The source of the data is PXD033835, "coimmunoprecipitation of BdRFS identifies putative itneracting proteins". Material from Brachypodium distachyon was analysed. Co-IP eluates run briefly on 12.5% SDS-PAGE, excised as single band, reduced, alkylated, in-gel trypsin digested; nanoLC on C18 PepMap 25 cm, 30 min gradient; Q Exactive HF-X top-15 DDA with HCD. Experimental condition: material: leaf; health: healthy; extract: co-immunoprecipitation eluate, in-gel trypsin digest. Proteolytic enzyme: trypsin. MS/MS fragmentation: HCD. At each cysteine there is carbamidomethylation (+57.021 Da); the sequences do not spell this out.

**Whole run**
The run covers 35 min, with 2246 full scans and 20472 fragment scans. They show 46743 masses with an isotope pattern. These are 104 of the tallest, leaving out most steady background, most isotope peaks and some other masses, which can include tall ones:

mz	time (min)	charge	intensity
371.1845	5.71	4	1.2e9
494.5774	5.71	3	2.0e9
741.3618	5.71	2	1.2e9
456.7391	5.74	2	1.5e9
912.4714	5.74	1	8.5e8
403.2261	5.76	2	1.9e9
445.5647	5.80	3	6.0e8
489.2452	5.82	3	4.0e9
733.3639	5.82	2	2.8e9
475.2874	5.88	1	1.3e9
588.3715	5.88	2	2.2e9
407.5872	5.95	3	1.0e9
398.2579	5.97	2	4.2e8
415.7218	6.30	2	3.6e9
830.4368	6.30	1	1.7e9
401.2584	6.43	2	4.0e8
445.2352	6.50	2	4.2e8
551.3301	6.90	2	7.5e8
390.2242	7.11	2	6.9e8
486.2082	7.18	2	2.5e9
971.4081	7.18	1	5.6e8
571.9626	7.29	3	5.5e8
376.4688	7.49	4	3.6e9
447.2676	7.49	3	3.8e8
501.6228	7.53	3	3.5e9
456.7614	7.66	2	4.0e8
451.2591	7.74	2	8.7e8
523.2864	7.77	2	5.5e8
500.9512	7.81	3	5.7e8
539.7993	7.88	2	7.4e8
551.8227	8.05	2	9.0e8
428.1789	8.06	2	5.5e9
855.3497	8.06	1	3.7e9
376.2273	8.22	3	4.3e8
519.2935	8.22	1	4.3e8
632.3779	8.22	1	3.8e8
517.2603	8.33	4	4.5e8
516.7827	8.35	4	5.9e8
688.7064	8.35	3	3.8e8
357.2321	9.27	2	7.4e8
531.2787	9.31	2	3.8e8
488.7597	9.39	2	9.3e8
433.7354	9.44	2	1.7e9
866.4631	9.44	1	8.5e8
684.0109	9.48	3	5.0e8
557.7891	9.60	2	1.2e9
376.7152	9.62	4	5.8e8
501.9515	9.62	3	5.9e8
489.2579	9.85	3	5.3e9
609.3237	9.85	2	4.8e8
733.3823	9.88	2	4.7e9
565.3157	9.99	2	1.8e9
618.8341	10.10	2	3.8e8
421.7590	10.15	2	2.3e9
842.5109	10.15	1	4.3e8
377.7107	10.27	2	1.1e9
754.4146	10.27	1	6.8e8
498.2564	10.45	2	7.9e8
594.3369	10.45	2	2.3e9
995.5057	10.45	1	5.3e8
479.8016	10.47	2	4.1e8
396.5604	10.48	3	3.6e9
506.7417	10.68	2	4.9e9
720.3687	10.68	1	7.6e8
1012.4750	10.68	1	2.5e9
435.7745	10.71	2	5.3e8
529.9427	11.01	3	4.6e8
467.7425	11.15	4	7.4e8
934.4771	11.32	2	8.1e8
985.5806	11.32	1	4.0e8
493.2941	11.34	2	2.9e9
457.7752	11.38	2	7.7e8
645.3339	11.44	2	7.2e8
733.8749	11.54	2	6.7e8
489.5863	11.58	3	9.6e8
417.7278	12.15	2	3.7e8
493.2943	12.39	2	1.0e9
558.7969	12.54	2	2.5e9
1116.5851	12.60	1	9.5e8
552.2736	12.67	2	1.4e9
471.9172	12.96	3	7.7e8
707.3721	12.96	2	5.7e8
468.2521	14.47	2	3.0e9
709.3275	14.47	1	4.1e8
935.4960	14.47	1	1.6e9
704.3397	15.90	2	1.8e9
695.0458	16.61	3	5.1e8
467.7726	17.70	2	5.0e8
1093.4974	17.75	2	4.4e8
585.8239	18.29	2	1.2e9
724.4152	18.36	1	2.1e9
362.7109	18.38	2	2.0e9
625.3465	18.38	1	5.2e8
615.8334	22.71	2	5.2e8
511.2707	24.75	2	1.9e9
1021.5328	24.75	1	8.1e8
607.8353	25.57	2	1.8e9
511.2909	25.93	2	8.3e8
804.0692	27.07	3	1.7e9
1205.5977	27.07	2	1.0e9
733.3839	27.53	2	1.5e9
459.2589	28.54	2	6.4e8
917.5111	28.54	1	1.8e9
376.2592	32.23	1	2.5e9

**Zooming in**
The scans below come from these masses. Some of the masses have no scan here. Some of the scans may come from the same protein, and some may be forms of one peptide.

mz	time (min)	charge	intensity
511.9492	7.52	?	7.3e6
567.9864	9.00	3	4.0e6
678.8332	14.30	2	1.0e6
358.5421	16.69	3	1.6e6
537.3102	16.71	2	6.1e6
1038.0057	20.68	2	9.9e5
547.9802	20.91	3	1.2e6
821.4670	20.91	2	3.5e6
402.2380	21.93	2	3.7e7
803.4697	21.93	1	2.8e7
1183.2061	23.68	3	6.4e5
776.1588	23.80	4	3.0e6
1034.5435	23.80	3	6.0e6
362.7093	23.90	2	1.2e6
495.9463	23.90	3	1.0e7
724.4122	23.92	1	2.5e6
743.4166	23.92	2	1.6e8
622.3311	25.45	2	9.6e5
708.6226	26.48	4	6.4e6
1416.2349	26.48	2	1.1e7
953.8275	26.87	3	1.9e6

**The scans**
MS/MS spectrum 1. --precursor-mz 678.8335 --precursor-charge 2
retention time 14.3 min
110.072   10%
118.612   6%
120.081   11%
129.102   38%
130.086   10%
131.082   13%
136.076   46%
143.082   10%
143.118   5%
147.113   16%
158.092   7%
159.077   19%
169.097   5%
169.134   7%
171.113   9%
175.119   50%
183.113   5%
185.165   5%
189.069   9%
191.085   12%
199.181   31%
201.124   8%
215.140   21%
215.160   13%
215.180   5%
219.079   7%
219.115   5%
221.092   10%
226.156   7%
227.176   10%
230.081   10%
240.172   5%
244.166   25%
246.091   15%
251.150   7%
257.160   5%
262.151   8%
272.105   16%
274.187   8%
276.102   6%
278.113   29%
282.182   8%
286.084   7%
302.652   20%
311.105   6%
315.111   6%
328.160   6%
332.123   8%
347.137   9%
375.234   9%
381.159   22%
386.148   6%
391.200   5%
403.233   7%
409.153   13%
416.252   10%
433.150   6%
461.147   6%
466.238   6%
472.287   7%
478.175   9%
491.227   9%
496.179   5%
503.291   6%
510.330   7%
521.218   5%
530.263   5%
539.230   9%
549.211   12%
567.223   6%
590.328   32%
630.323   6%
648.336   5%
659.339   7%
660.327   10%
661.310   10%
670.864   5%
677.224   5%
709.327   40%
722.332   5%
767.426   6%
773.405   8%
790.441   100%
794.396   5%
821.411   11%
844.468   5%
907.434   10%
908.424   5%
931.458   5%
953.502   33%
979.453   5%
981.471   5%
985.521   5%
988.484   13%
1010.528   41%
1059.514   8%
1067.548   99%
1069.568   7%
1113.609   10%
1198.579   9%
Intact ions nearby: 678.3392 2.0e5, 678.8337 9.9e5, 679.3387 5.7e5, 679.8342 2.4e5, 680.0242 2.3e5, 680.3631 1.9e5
Candidate sequences:
  ASMGGYISSQTVR: 0.99
Protein: Proteasome subunit beta (LOC100836232, I1H0Z3)
Annotation:
175.119,y1
274.187,y2
375.234,y3
503.291,y4
590.328,y5
790.441,y7
953.502,y8
1010.528,y9
1067.548,y10
1198.579,y11
159.077,b2
347.137,b4
567.223,b6
158.092,y1-NH3
257.160,y2-NH3
659.339,y6-H2O
660.327,y6-NH3
773.405,y7-NH3
272.105,b3-H2O
386.148,b5-H2O
549.211,b6-H2O
131.082,a2
539.230,a6
183.113,IS-H2O internal
189.069,MG internal
191.085,SM-CO internal
201.124,IS internal
219.079,SM internal
221.092,GY internal
246.091,MGG internal
276.102,SMG internal
278.113,GGY internal
391.200,GGYI internal
409.153,MGGY internal
136.076,imm(Y)

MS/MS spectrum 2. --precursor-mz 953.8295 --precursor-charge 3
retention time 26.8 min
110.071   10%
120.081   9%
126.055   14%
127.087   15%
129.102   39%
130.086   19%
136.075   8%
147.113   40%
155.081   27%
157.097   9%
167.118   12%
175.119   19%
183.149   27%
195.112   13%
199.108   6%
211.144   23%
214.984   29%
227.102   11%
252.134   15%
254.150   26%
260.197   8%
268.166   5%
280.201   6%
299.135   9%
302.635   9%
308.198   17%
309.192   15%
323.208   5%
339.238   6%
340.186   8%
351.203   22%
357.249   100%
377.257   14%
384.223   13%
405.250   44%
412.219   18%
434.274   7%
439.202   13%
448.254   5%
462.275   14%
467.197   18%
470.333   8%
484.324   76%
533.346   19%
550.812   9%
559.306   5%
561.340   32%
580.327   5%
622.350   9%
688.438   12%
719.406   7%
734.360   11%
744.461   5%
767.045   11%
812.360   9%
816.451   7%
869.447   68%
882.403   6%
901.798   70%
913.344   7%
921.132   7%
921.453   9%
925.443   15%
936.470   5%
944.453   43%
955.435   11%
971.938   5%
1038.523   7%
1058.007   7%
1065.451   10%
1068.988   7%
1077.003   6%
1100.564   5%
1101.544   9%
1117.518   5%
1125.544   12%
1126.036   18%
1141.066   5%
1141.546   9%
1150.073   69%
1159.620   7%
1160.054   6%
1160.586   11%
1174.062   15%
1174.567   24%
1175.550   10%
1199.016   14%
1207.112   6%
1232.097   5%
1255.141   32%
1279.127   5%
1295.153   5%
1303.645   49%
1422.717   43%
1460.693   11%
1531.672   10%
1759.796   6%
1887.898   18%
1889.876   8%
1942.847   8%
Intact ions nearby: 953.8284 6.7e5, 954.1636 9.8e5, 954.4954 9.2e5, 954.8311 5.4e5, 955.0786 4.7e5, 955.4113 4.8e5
Candidate sequences:
  VGPPPLPSGGLPGTENS[Formyl]DEARDFALPLK: 0.55
  VGPPPLPSGGLPGT[Formyl]ENSDEARDFALPLK: 0.30
  another sequence or form: 0.15
Protein: Oxygen-evolving enhancer protein 3, chloroplastic (BRADI_1g25430v3, A0A2K2DL07)
Annotation under the best match:
147.113,y1
260.197,y2
357.249,y3
470.333,y4
688.438,y6
580.327,y10++
1887.898,y17
944.453,y17++
1058.007,y20++
1101.544,y21++
1150.073,y22++
1255.141,y24++
1303.645,y25++
869.447,y25+++
157.097,b2
254.150,b3
351.203,b4
448.254,b5
561.340,b6
1160.054,b23++
130.086,y1-NH3
339.238,y3-H2O
1141.066,y22-H2O++
1141.546,y22-NH3++
1295.153,y25-NH3++
129.102,a2
323.208,a4
533.346,a6
252.134,GPP internal
268.166,GLP internal
299.135,PSGG internal
308.198,PPL internal
405.250,PPPL internal
412.219,PSGGL internal
120.081,imm(F)

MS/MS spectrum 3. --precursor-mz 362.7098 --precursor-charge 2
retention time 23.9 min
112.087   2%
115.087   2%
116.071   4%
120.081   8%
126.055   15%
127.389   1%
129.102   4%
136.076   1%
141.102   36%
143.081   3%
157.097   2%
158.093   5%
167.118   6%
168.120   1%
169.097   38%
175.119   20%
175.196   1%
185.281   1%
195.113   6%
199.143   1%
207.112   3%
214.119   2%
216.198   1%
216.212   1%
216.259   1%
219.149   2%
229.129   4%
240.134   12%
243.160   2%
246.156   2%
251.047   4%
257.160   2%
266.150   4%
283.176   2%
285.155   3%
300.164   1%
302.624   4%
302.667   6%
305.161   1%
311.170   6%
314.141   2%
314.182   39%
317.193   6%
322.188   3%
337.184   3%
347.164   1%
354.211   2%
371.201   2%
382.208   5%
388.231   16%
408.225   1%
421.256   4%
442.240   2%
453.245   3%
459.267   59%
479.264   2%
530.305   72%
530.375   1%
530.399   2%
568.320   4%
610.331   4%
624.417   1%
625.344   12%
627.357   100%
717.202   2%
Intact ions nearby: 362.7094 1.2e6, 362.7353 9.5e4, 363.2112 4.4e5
Candidate sequences:
  PPAAAAAR: 0.99
Protein: Oxygen-evolving enhancer protein 3, chloroplastic (BRADI_1g25430v3, A0A2K2DL07)
Annotation:
175.119,y1
246.156,y2
317.193,y3
388.231,y4
459.267,y5
530.305,y6
627.357,y7
314.182,y7++
195.113,b2
266.150,b3
337.184,b4
408.225,b5
479.264,b6
158.093,y1-NH3
229.129,y2-NH3
300.164,y3-NH3
371.201,y4-NH3
442.240,y5-NH3
610.331,y7-NH3
167.118,a2
115.087,AA-CO internal
141.102,PA-CO internal
143.081,AA internal
169.097,PA internal
214.119,AAA internal
240.134,PAA internal
285.155,AAAA internal
311.170,PAAA internal
382.208,PAAAA internal
453.245,PAAAAA internal
112.087,imm(R-NH3)
168.120,a2 isotope

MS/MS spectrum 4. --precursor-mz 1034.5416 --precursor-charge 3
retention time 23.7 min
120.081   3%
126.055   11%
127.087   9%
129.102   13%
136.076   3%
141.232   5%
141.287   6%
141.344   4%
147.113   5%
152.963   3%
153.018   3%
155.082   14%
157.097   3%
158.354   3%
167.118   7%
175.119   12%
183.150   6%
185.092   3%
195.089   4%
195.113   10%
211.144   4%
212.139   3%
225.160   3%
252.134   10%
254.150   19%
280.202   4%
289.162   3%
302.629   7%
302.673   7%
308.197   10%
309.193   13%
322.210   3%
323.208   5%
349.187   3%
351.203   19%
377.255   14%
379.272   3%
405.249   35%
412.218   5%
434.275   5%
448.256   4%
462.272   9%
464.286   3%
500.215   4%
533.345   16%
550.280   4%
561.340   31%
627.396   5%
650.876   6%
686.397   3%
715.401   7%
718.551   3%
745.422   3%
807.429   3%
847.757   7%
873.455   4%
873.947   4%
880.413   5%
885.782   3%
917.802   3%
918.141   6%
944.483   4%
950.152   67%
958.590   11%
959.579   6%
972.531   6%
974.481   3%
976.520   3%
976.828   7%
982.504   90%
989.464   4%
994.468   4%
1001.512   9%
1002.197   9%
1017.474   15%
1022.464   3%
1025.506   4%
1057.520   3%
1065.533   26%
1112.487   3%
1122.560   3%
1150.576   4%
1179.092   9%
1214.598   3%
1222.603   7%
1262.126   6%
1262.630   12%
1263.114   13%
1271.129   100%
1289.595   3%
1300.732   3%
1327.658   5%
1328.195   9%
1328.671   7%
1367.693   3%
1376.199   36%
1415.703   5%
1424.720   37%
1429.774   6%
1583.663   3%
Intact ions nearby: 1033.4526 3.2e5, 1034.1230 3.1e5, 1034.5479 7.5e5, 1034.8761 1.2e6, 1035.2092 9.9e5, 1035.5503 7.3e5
Candidate sequences:
  VGPPPLPSGGLPGTENSDEARDFALPLKNR: 0.99
Protein: Oxygen-evolving enhancer protein 3, chloroplastic (BRADI_1g25430v3, A0A2K2DL07)
Annotation:
175.119,y1
289.162,y2
627.396,y5
958.590,y8
1300.732,y11
650.876,y11++
1429.774,y12
715.401,y12++
873.455,y15++
1065.533,y19++
1150.576,y21++
1179.092,y22++
1222.603,y23++
1271.129,y24++
1327.658,y25++
1376.199,y26++
1424.720,y27++
950.152,y27+++
982.504,y28+++
1001.512,y29+++
157.097,b2
254.150,b3
351.203,b4
448.256,b5
561.340,b6
745.422,b8
807.429,y14-H2O++
1262.126,y24-H2O++
1262.630,y24-NH3++
1367.693,y26-NH3++
1415.703,y27-H2O++
129.102,a2
323.208,a4
533.345,a6
127.087,GP-CO internal
155.082,GP internal
167.118,PP-CO internal
183.150,PL-CO internal
185.092,PS internal
195.113,PP internal
211.144,PL internal
252.134,GPP internal
308.197,PPL internal
349.187,GPPP internal
405.249,PPPL internal
412.218,PSGGL internal
120.081,imm(F)

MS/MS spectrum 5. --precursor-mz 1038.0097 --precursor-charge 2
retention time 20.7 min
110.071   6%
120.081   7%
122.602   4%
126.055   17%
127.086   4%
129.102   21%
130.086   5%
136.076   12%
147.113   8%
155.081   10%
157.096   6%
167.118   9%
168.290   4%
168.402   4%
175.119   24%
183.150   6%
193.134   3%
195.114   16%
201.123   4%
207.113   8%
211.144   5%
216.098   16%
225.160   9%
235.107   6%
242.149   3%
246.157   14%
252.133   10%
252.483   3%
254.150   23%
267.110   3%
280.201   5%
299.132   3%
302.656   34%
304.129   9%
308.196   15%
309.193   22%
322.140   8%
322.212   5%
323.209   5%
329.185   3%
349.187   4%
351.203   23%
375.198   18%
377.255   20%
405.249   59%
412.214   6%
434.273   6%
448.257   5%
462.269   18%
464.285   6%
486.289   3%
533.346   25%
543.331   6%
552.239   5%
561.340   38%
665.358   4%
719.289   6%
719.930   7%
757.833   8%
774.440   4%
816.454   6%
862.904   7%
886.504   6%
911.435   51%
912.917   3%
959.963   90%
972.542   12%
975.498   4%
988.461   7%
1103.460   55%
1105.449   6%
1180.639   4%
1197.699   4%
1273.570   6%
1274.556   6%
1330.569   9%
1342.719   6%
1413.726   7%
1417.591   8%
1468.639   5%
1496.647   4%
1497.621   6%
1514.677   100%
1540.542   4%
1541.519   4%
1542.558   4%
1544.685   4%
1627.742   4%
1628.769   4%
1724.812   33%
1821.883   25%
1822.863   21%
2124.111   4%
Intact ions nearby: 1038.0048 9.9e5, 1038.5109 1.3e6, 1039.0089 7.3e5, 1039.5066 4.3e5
Against scan 4, this peptide measures about 1026.60 Da lighter. Shared peaks include that scan's b2, b3, b4, b5, b6 and y1. Shifted by that mass, divided by the ion's charge: scan 4's y19++ to 552.239 (y10++ here), y24++ to 757.833 (y15++ here), y26++ to 862.904 (y17++ here), y27++ to 911.435 (y18++ here).
Candidate sequences:
  VGPPPLPSGGLPGTENS[Formyl]DEAR: 0.85
  another sequence or form: 0.15
Protein: Oxygen-evolving enhancer protein 3, chloroplastic (BRADI_1g25430v3, A0A2K2DL07)
Annotation:
175.119,y1
246.157,y2
375.198,y3
719.289,y6
1103.460,y10
552.239,y10++
1273.570,y12
1330.569,y13
1417.591,y14
1514.677,y15
757.833,y15++
1627.742,y16
1724.812,y17
862.904,y17++
1821.883,y18
911.435,y18++
959.963,y19++
988.461,y20++
157.096,b2
254.150,b3
351.203,b4
448.257,b5
561.340,b6
972.542,b11
1496.647,y15-H2O
1497.621,y15-NH3
543.331,b6-H2O
129.102,a2
323.209,a4
533.346,a6
127.086,GP-CO internal
155.081,GP internal
167.118,PP-CO internal
183.150,PL-CO internal
195.114,PP internal
211.144,PL internal
252.133,GPP internal
299.132,PSGG internal
308.196,PPL internal
349.187,GPPP internal
405.249,PPPL internal

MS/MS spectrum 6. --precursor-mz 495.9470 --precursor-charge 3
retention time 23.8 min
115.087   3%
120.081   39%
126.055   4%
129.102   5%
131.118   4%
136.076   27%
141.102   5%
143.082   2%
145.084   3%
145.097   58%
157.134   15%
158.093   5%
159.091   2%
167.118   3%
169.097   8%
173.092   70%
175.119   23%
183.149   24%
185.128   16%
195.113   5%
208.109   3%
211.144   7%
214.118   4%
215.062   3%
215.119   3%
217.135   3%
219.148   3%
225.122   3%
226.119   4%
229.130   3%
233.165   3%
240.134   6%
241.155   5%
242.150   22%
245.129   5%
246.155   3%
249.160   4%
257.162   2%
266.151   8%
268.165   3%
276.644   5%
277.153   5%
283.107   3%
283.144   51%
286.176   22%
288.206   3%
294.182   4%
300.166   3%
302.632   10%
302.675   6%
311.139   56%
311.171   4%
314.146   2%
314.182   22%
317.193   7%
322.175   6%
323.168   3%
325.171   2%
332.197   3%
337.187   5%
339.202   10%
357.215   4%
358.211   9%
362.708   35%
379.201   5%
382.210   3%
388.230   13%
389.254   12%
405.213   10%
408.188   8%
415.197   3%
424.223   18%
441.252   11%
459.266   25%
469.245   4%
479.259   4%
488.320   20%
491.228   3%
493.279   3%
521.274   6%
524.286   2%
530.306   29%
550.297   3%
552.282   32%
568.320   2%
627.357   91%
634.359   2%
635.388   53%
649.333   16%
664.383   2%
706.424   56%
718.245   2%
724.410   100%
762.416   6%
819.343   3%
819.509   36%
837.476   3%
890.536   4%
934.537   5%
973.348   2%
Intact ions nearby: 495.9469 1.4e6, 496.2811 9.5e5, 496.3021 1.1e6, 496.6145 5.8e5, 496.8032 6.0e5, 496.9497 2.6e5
Compared with scan 3, this peptide measures about 761.41 Da heavier. The two peak together, so the shorter may have broken off the longer in the ion source. The peaks in common include scan 3's y1, y2, y3, y4, y5, y6, y7 and y7++.
Candidate sequences:
  FYLQPLPPAAAAAR: 0.99
Protein: Oxygen-evolving enhancer protein 3, chloroplastic (BRADI_1g25430v3, A0A2K2DL07)
Annotation:
175.119,y1
246.155,y2
317.193,y3
388.230,y4
459.266,y5
530.306,y6
627.357,y7
314.182,y7++
724.410,y8
362.708,y8++
311.139,b2
424.223,b3
552.282,b4
649.333,b5
762.416,b6
158.093,y1-NH3
229.130,y2-NH3
300.166,y3-NH3
283.144,a2
524.286,a4
115.087,AA-CO internal
141.102,PA-CO internal
143.082,AA internal
167.118,PP-CO internal
169.097,PA internal
183.149,PL-CO internal
195.113,PP internal
211.144,PL internal
214.118,AAA internal
226.119,QP internal
240.134,PAA internal
242.150,LQ internal
249.160,YL-CO internal
266.151,PPA internal
277.153,YL internal
311.171,PAAA internal
337.187,PPAA internal
339.202,LQP internal
382.210,PAAAA internal
405.213,YLQ internal
479.259,PPAAAA internal
120.081,imm(F)
136.076,imm(Y)
Apparently also in the isolation window: TALAFVTLR, 2+, precursor 496.30. Ions: b2 173.092, b3 286.176, b4 357.215, y4 488.320, y5 635.388, y6 706.424, y7 819.509

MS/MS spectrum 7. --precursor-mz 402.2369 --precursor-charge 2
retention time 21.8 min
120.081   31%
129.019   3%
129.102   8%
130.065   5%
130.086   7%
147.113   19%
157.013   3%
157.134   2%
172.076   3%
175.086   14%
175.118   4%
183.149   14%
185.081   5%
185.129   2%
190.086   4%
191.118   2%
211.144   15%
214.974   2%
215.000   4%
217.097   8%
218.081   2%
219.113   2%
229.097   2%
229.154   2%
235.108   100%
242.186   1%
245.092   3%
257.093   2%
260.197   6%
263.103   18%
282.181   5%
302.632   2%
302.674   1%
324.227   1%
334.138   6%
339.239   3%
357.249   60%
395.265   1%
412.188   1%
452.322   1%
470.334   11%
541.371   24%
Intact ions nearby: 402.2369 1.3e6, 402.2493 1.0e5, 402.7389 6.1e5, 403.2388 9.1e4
Candidate sequences:
  DFALPLK: 0.99
Protein: Oxygen-evolving enhancer protein 3, chloroplastic (BRADI_1g25430v3, A0A2K2DL07)
Annotation:
147.113,y1
260.197,y2
357.249,y3
470.334,y4
541.371,y5
263.103,b2
334.138,b3
129.102,y1-H2O
130.086,y1-NH3
242.186,y2-H2O
339.239,y3-H2O
452.322,y4-H2O
245.092,b2-H2O
235.108,a2
157.134,AL-CO internal
183.149,LP-CO internal
185.129,AL internal
191.118,FA-CO internal
211.144,LP internal
219.113,FA internal
282.181,ALP internal
324.227,LPL internal
395.265,ALPL internal
120.081,imm(F)

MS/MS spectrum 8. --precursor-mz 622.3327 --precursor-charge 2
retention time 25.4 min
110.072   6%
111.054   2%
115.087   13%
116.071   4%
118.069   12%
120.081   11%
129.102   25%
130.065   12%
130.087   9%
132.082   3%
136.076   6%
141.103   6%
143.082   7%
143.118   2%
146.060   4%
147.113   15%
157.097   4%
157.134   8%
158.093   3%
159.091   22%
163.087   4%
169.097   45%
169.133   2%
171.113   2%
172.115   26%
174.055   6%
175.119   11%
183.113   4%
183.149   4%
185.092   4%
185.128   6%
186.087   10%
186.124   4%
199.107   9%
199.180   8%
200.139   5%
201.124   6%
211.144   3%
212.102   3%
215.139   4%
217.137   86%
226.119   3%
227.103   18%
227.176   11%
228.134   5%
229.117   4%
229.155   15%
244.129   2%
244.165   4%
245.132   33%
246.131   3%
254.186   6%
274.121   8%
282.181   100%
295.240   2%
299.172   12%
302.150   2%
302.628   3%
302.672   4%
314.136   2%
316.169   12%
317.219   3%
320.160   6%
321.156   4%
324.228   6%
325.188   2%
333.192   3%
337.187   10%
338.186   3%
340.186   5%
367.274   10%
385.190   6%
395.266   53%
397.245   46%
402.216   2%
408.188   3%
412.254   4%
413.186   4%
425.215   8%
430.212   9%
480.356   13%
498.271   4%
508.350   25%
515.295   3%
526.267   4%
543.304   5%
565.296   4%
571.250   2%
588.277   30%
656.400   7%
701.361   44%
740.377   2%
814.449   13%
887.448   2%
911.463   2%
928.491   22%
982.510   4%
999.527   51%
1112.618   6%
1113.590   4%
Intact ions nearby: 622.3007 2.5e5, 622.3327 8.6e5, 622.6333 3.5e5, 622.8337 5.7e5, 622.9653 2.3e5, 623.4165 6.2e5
Candidate sequences:
  MLANILYSYR: 0.99
Protein: Proteasome subunit beta (LOC100836232, I1H0Z3)
Annotation:
175.119,y1
338.186,y2
425.215,y3
588.277,y4
701.361,y5
814.449,y6
928.491,y7
999.527,y8
1112.618,y9
245.132,b2
316.169,b3
430.212,b4
158.093,y1-NH3
321.156,y2-NH3
408.188,y3-NH3
571.250,y4-NH3
911.463,y7-NH3
982.510,y8-NH3
413.186,b4-NH3
526.267,b5-NH3
217.137,a2
402.216,a4
299.172,LAN internal
412.254,LANI internal
136.076,imm(Y)

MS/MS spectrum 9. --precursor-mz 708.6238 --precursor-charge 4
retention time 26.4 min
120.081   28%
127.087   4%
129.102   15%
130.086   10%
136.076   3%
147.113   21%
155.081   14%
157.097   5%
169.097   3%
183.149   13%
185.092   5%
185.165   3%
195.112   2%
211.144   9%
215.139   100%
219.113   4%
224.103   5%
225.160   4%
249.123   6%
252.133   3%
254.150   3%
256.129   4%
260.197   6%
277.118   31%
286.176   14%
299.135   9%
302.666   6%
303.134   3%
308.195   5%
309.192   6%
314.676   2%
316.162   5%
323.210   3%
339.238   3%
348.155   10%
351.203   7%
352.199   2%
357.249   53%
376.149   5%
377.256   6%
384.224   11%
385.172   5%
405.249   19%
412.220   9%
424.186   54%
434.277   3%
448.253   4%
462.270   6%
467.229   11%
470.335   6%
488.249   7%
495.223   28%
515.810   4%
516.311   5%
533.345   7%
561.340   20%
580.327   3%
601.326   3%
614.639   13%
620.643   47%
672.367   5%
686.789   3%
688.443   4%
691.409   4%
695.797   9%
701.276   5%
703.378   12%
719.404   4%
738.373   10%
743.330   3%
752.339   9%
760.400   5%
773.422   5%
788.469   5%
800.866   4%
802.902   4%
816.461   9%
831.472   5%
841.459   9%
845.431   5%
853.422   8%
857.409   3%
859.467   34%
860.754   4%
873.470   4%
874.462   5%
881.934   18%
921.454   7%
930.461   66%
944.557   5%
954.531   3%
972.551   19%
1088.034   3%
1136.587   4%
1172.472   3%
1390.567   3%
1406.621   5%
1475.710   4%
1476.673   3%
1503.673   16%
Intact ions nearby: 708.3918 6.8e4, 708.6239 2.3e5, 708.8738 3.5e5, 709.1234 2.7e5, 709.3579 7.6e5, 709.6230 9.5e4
Relative to scan 4, the neutral mass is about 270.14 Da lighter. Shared peaks include that scan's b2, b3, b4, b5 and b6. Moved by the same mass, divided by the ion's charge: scan 4's y5 to 357.249 (y3 here), y8 to 688.443 (y6 here), y11++ to 515.810 (y9++ here), y12++ to 580.327 (y10++ here), y15++ to 738.373 (y13++ here).
Candidate sequences:
  VGPPPLPSGGLPGTENSDEARDFALPLK: 0.99
Protein: Oxygen-evolving enhancer protein 3, chloroplastic (BRADI_1g25430v3, A0A2K2DL07)
Annotation:
147.113,y1
260.197,y2
357.249,y3
470.335,y4
688.443,y6
515.810,y9++
580.327,y10++
738.373,y13++
802.902,y14++
853.422,y15++
881.934,y16++
930.461,y17++
620.643,y17+++
157.097,b2
254.150,b3
351.203,b4
448.253,b5
561.340,b6
859.467,b10
972.551,b11
130.086,y1-NH3
339.238,y3-H2O
921.454,y17-H2O++
841.459,b10-H2O
129.102,a2
323.210,a4
533.345,a6
831.472,a10
944.557,a11
252.133,GPP internal
256.129,PGT internal
299.135,PSGG internal
308.195,PPL internal
385.172,PGTE internal
405.249,PPPL internal
412.220,PSGGL internal
120.081,imm(F)

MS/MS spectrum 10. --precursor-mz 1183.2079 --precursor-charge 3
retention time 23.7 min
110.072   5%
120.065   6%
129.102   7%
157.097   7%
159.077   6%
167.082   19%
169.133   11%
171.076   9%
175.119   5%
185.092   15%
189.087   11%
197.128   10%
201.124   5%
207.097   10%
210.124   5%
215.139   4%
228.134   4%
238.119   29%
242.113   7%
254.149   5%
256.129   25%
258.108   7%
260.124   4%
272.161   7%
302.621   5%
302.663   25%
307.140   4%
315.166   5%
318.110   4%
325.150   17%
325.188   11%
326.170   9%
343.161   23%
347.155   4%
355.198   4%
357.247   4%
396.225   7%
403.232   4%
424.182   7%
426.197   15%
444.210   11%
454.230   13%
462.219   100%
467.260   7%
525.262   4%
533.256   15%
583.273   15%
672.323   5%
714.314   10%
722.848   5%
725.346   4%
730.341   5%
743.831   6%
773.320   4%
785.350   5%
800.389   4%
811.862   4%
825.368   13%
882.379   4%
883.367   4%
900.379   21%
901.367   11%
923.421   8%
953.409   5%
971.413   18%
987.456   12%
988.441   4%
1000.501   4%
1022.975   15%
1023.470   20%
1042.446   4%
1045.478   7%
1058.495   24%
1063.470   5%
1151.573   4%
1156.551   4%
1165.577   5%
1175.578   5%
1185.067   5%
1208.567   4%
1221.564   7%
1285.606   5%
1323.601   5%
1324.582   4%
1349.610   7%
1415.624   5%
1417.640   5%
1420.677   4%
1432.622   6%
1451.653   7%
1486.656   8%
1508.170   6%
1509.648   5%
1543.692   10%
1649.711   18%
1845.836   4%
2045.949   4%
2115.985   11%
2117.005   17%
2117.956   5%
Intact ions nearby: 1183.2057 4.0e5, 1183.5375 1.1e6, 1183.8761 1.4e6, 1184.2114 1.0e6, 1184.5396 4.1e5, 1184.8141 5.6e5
Candidate sequences:
  LSGDDVGELHYHYYPVQAAPVEQEMADAPSAST: 0.99
Protein: Proteasome subunit beta (LOC100836232, I1H0Z3)
Annotation:
120.065,y1
207.097,y2
462.219,y5
533.256,y6
1432.622,y14
201.124,b2
773.320,b8
1023.470,b10
1323.601,b12
1486.656,b13
743.831,b13++
1649.711,b14
825.368,b14++
1845.836,b16
923.421,b16++
987.456,b17++
1022.975,b18++
2115.985,b19
1058.495,b19++
1156.551,b21++
1349.610,b24++
1508.170,b27++
1543.692,b28++
189.087,y2-H2O
260.124,y3-H2O
347.155,y4-H2O
444.210,y5-H2O
238.119,APS-H2O internal
256.129,APS internal
258.108,ADA internal
318.110,MAD internal
325.188,PVQ internal
326.170,PVE internal
343.161,PSAS internal
396.225,PVQA internal
454.230,PVEQ internal
467.260,PVQAA internal
583.273,PVEQE internal
714.314,PVEQEM internal
110.072,imm(H)
2117.005,b19 isotope

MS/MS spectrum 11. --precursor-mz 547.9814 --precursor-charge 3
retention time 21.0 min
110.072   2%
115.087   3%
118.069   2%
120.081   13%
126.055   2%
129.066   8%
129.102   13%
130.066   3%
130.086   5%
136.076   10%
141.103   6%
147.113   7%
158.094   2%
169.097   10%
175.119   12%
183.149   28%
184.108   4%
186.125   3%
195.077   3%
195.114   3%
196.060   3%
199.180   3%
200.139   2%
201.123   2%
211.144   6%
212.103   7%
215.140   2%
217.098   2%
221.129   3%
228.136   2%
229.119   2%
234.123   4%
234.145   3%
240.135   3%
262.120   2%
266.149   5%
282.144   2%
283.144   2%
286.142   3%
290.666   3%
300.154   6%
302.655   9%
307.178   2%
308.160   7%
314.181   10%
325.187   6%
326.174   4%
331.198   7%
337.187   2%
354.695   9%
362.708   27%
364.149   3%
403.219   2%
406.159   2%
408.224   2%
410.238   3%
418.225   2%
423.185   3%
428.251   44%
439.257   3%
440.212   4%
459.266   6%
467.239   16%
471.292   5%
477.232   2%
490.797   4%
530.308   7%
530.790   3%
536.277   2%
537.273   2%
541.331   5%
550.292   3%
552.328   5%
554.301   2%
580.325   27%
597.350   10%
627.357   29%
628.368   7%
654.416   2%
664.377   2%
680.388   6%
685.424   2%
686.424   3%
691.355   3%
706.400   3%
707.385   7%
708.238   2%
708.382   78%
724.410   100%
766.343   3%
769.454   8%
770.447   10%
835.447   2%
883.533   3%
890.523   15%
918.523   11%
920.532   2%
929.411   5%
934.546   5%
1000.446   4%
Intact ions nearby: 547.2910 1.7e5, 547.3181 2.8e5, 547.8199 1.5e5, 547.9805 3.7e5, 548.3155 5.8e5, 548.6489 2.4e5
Compared with scan 6, the neutral mass is about 156.10 Da heavier. Recurring here: that scan's y1, y5, y6, y7, y7++, y8 and y8++. Moved by the same mass: that scan's b2 to 467.239 (b3 here), b3 to 580.325 (b4 here), b4 to 708.382 (b5 here), b6 to 918.523 (b7 here).
Candidate sequences:
  RFYLQPLPPAAAAAR: 0.99
Protein: Oxygen-evolving enhancer protein 3, chloroplastic (BRADI_1g25430v3, A0A2K2DL07)
Annotation:
175.119,y1
459.266,y5
530.308,y6
627.357,y7
314.181,y7++
724.410,y8
362.708,y8++
934.546,y10
467.239,b3
234.123,b3++
580.325,b4
290.666,b4++
708.382,b5
354.695,b5++
403.219,b6++
918.523,b7
158.094,y1-NH3
707.385,y8-NH3
691.355,b5-NH3
552.328,a4
680.388,a5
890.523,a7
141.103,PA-CO internal
169.097,PA internal
183.149,PL-CO internal
195.114,PP internal
211.144,PL internal
240.135,PAA internal
266.149,PPA internal
337.187,PPAA internal
408.224,PPAAA internal
120.081,imm(F)
136.076,imm(Y)

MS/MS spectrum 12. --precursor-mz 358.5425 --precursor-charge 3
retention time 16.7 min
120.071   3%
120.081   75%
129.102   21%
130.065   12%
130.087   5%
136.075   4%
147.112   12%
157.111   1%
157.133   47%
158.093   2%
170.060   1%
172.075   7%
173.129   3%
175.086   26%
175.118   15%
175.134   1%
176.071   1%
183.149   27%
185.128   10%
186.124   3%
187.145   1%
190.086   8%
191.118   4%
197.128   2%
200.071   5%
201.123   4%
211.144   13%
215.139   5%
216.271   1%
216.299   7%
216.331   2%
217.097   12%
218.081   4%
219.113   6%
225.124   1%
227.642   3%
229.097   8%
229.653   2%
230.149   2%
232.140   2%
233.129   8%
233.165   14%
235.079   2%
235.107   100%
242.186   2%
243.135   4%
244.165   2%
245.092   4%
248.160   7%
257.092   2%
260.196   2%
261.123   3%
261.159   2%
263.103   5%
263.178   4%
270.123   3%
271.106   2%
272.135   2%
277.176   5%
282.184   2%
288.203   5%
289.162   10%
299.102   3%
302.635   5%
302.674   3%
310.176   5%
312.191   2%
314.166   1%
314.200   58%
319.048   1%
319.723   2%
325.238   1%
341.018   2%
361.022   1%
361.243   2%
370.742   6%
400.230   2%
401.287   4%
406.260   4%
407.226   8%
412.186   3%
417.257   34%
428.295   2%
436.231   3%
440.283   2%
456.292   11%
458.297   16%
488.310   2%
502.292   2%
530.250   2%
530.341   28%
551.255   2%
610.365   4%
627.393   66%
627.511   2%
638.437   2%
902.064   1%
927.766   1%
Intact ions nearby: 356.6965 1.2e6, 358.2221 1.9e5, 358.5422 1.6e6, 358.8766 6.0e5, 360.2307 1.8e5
Against scan 7, the neutral mass is about 270.15 Da heavier. The peaks in common include scan 7's b2. Shifted by that mass: that scan's y1 to 417.257 (y3 here), y2 to 530.341 (y4 here), y3 to 627.393 (y5 here).
Candidate sequences:
  DFALPLKNR: 0.99
Protein: Oxygen-evolving enhancer protein 3, chloroplastic (BRADI_1g25430v3, A0A2K2DL07)
Annotation:
175.118,y1
289.162,y2
417.257,y3
530.341,y4
627.393,y5
314.200,y5++
370.742,y6++
406.260,y7++
263.103,b2
158.093,y1-NH3
272.135,y2-NH3
400.230,y3-NH3
610.365,y5-NH3
245.092,b2-H2O
235.107,a2
157.133,AL-CO internal
183.149,LP-CO internal
185.128,AL internal
191.118,FA-CO internal
211.144,LP internal
219.113,FA internal
242.186,LK internal
120.081,imm(F)

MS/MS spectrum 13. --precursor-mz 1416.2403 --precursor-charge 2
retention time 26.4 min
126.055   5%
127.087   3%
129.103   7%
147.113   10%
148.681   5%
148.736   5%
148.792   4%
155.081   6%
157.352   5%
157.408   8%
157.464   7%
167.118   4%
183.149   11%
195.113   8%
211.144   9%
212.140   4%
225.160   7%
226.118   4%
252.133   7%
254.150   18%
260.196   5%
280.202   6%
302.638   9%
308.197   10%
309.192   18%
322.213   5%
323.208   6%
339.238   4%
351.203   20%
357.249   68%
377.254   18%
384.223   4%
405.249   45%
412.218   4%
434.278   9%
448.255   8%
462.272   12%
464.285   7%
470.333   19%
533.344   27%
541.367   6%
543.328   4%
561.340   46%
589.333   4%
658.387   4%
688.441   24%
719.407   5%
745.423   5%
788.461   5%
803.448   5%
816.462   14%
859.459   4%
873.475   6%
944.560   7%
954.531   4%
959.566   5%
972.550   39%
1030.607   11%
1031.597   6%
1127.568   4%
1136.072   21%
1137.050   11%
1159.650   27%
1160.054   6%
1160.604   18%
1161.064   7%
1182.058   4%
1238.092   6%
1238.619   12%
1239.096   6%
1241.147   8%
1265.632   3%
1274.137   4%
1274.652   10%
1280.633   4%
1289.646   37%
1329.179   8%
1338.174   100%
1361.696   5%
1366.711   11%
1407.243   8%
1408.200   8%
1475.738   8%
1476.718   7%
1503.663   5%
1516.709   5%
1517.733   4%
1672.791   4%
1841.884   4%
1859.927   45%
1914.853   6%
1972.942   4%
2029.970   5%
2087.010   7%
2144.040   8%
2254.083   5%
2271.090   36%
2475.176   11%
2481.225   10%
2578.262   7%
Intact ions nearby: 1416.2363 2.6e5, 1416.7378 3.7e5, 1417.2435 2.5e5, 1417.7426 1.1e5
The same neutral mass as scan 9, at another charge and at about the same time. Shared peaks include that scan's b6, b10, b11, y1, y2, y3, y4 and y6.
Candidate sequences:
  VGPPPLPSGGLPGTENSDEARDFALPLK: 0.99
Protein: Oxygen-evolving enhancer protein 3, chloroplastic (BRADI_1g25430v3, A0A2K2DL07)
Annotation:
147.113,y1
260.196,y2
357.249,y3
470.333,y4
541.367,y5
688.441,y6
959.566,y8
1030.607,y9
1159.650,y10
1274.652,y11
1361.696,y12
1475.738,y13
1859.927,y17
2087.010,y20
2271.090,y22
1136.072,y22++
2481.225,y24
1241.147,y24++
1289.646,y25++
1338.174,y26++
1366.711,y27++
254.150,b3
351.203,b4
448.255,b5
561.340,b6
658.387,b7
745.423,b8
859.459,b10
972.550,b11
1672.791,b18
2144.040,b22
2475.176,b25
1238.092,b25++
339.238,y3-H2O
1841.884,y17-H2O
2254.083,y22-NH3
1127.568,y22-NH3++
1280.633,y25-H2O++
1329.179,y26-H2O++
543.328,b6-H2O
954.531,b11-H2O
1137.050,b23-H2O++
129.103,a2
323.208,a4
533.344,a6
944.560,a11
1407.243,precursor-H2O++
127.087,GP-CO internal
155.081,GP internal
167.118,PP-CO internal
183.149,PL-CO internal
195.113,PP internal
211.144,PL internal
252.133,GPP internal
308.197,PPL internal
405.249,PPPL internal
412.218,PSGGL internal
589.333,PPPLPS internal

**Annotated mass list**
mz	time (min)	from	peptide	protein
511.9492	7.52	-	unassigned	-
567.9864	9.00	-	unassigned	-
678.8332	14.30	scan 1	ASMGGYISSQTVR	Proteasome subunit beta (I1H0Z3)
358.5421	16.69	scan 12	DFALPLKNR	Oxygen-evolving enhancer protein 3, chloroplastic (A0A2K2DL07)
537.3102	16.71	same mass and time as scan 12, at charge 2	DFALPLKNR	Oxygen-evolving enhancer protein 3, chloroplastic (A0A2K2DL07)
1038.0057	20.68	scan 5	VGPPPLPSGGLPGTENS[Formyl]DEAR	Oxygen-evolving enhancer protein 3, chloroplastic (A0A2K2DL07)
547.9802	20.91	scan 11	RFYLQPLPPAAAAAR	Oxygen-evolving enhancer protein 3, chloroplastic (A0A2K2DL07)
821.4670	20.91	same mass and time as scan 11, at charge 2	RFYLQPLPPAAAAAR	Oxygen-evolving enhancer protein 3, chloroplastic (A0A2K2DL07)
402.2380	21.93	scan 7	DFALPLK	Oxygen-evolving enhancer protein 3, chloroplastic (A0A2K2DL07)
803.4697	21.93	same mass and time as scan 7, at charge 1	DFALPLK	Oxygen-evolving enhancer protein 3, chloroplastic (A0A2K2DL07)
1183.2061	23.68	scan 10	LSGDDVGELHYHYYPVQAAPVEQEMADAPSAST	Proteasome subunit beta (I1H0Z3)
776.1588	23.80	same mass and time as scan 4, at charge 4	VGPPPLPSGGLPGTENSDEARDFALPLKNR	Oxygen-evolving enhancer protein 3, chloroplastic (A0A2K2DL07)
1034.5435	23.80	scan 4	VGPPPLPSGGLPGTENSDEARDFALPLKNR	Oxygen-evolving enhancer protein 3, chloroplastic (A0A2K2DL07)
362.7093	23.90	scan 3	PPAAAAAR	Oxygen-evolving enhancer protein 3, chloroplastic (A0A2K2DL07)
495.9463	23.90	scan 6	FYLQPLPPAAAAAR	Oxygen-evolving enhancer protein 3, chloroplastic (A0A2K2DL07)
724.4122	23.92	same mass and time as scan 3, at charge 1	PPAAAAAR	Oxygen-evolving enhancer protein 3, chloroplastic (A0A2K2DL07)
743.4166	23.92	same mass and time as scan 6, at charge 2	FYLQPLPPAAAAAR	Oxygen-evolving enhancer protein 3, chloroplastic (A0A2K2DL07)
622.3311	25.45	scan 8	MLANILYSYR	Proteasome subunit beta (I1H0Z3)
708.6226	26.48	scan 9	VGPPPLPSGGLPGTENSDEARDFALPLK	Oxygen-evolving enhancer protein 3, chloroplastic (A0A2K2DL07)
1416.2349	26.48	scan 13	VGPPPLPSGGLPGTENSDEARDFALPLK	Oxygen-evolving enhancer protein 3, chloroplastic (A0A2K2DL07)
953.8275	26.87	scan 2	VGPPPLPSGGLPGTENS[Formyl]DEARDFALPLK (site uncertain)	Oxygen-evolving enhancer protein 3, chloroplastic (A0A2K2DL07)

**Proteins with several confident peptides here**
- Scans 1, 8 and 10: 3 peptides of Proteasome subunit beta (LOC100836232, I1H0Z3). These scans cover residues 78-90, 140-149 and 245-277 of its 277 residues.
- Scans 2, 3, 4, 5, 6, 7, 9, 11, 12 and 13: 8 peptides of Oxygen-evolving enhancer protein 3, chloroplastic (BRADI_1g25430v3, A0A2K2DL07). These scans cover residues 128-171 of its 270 residues.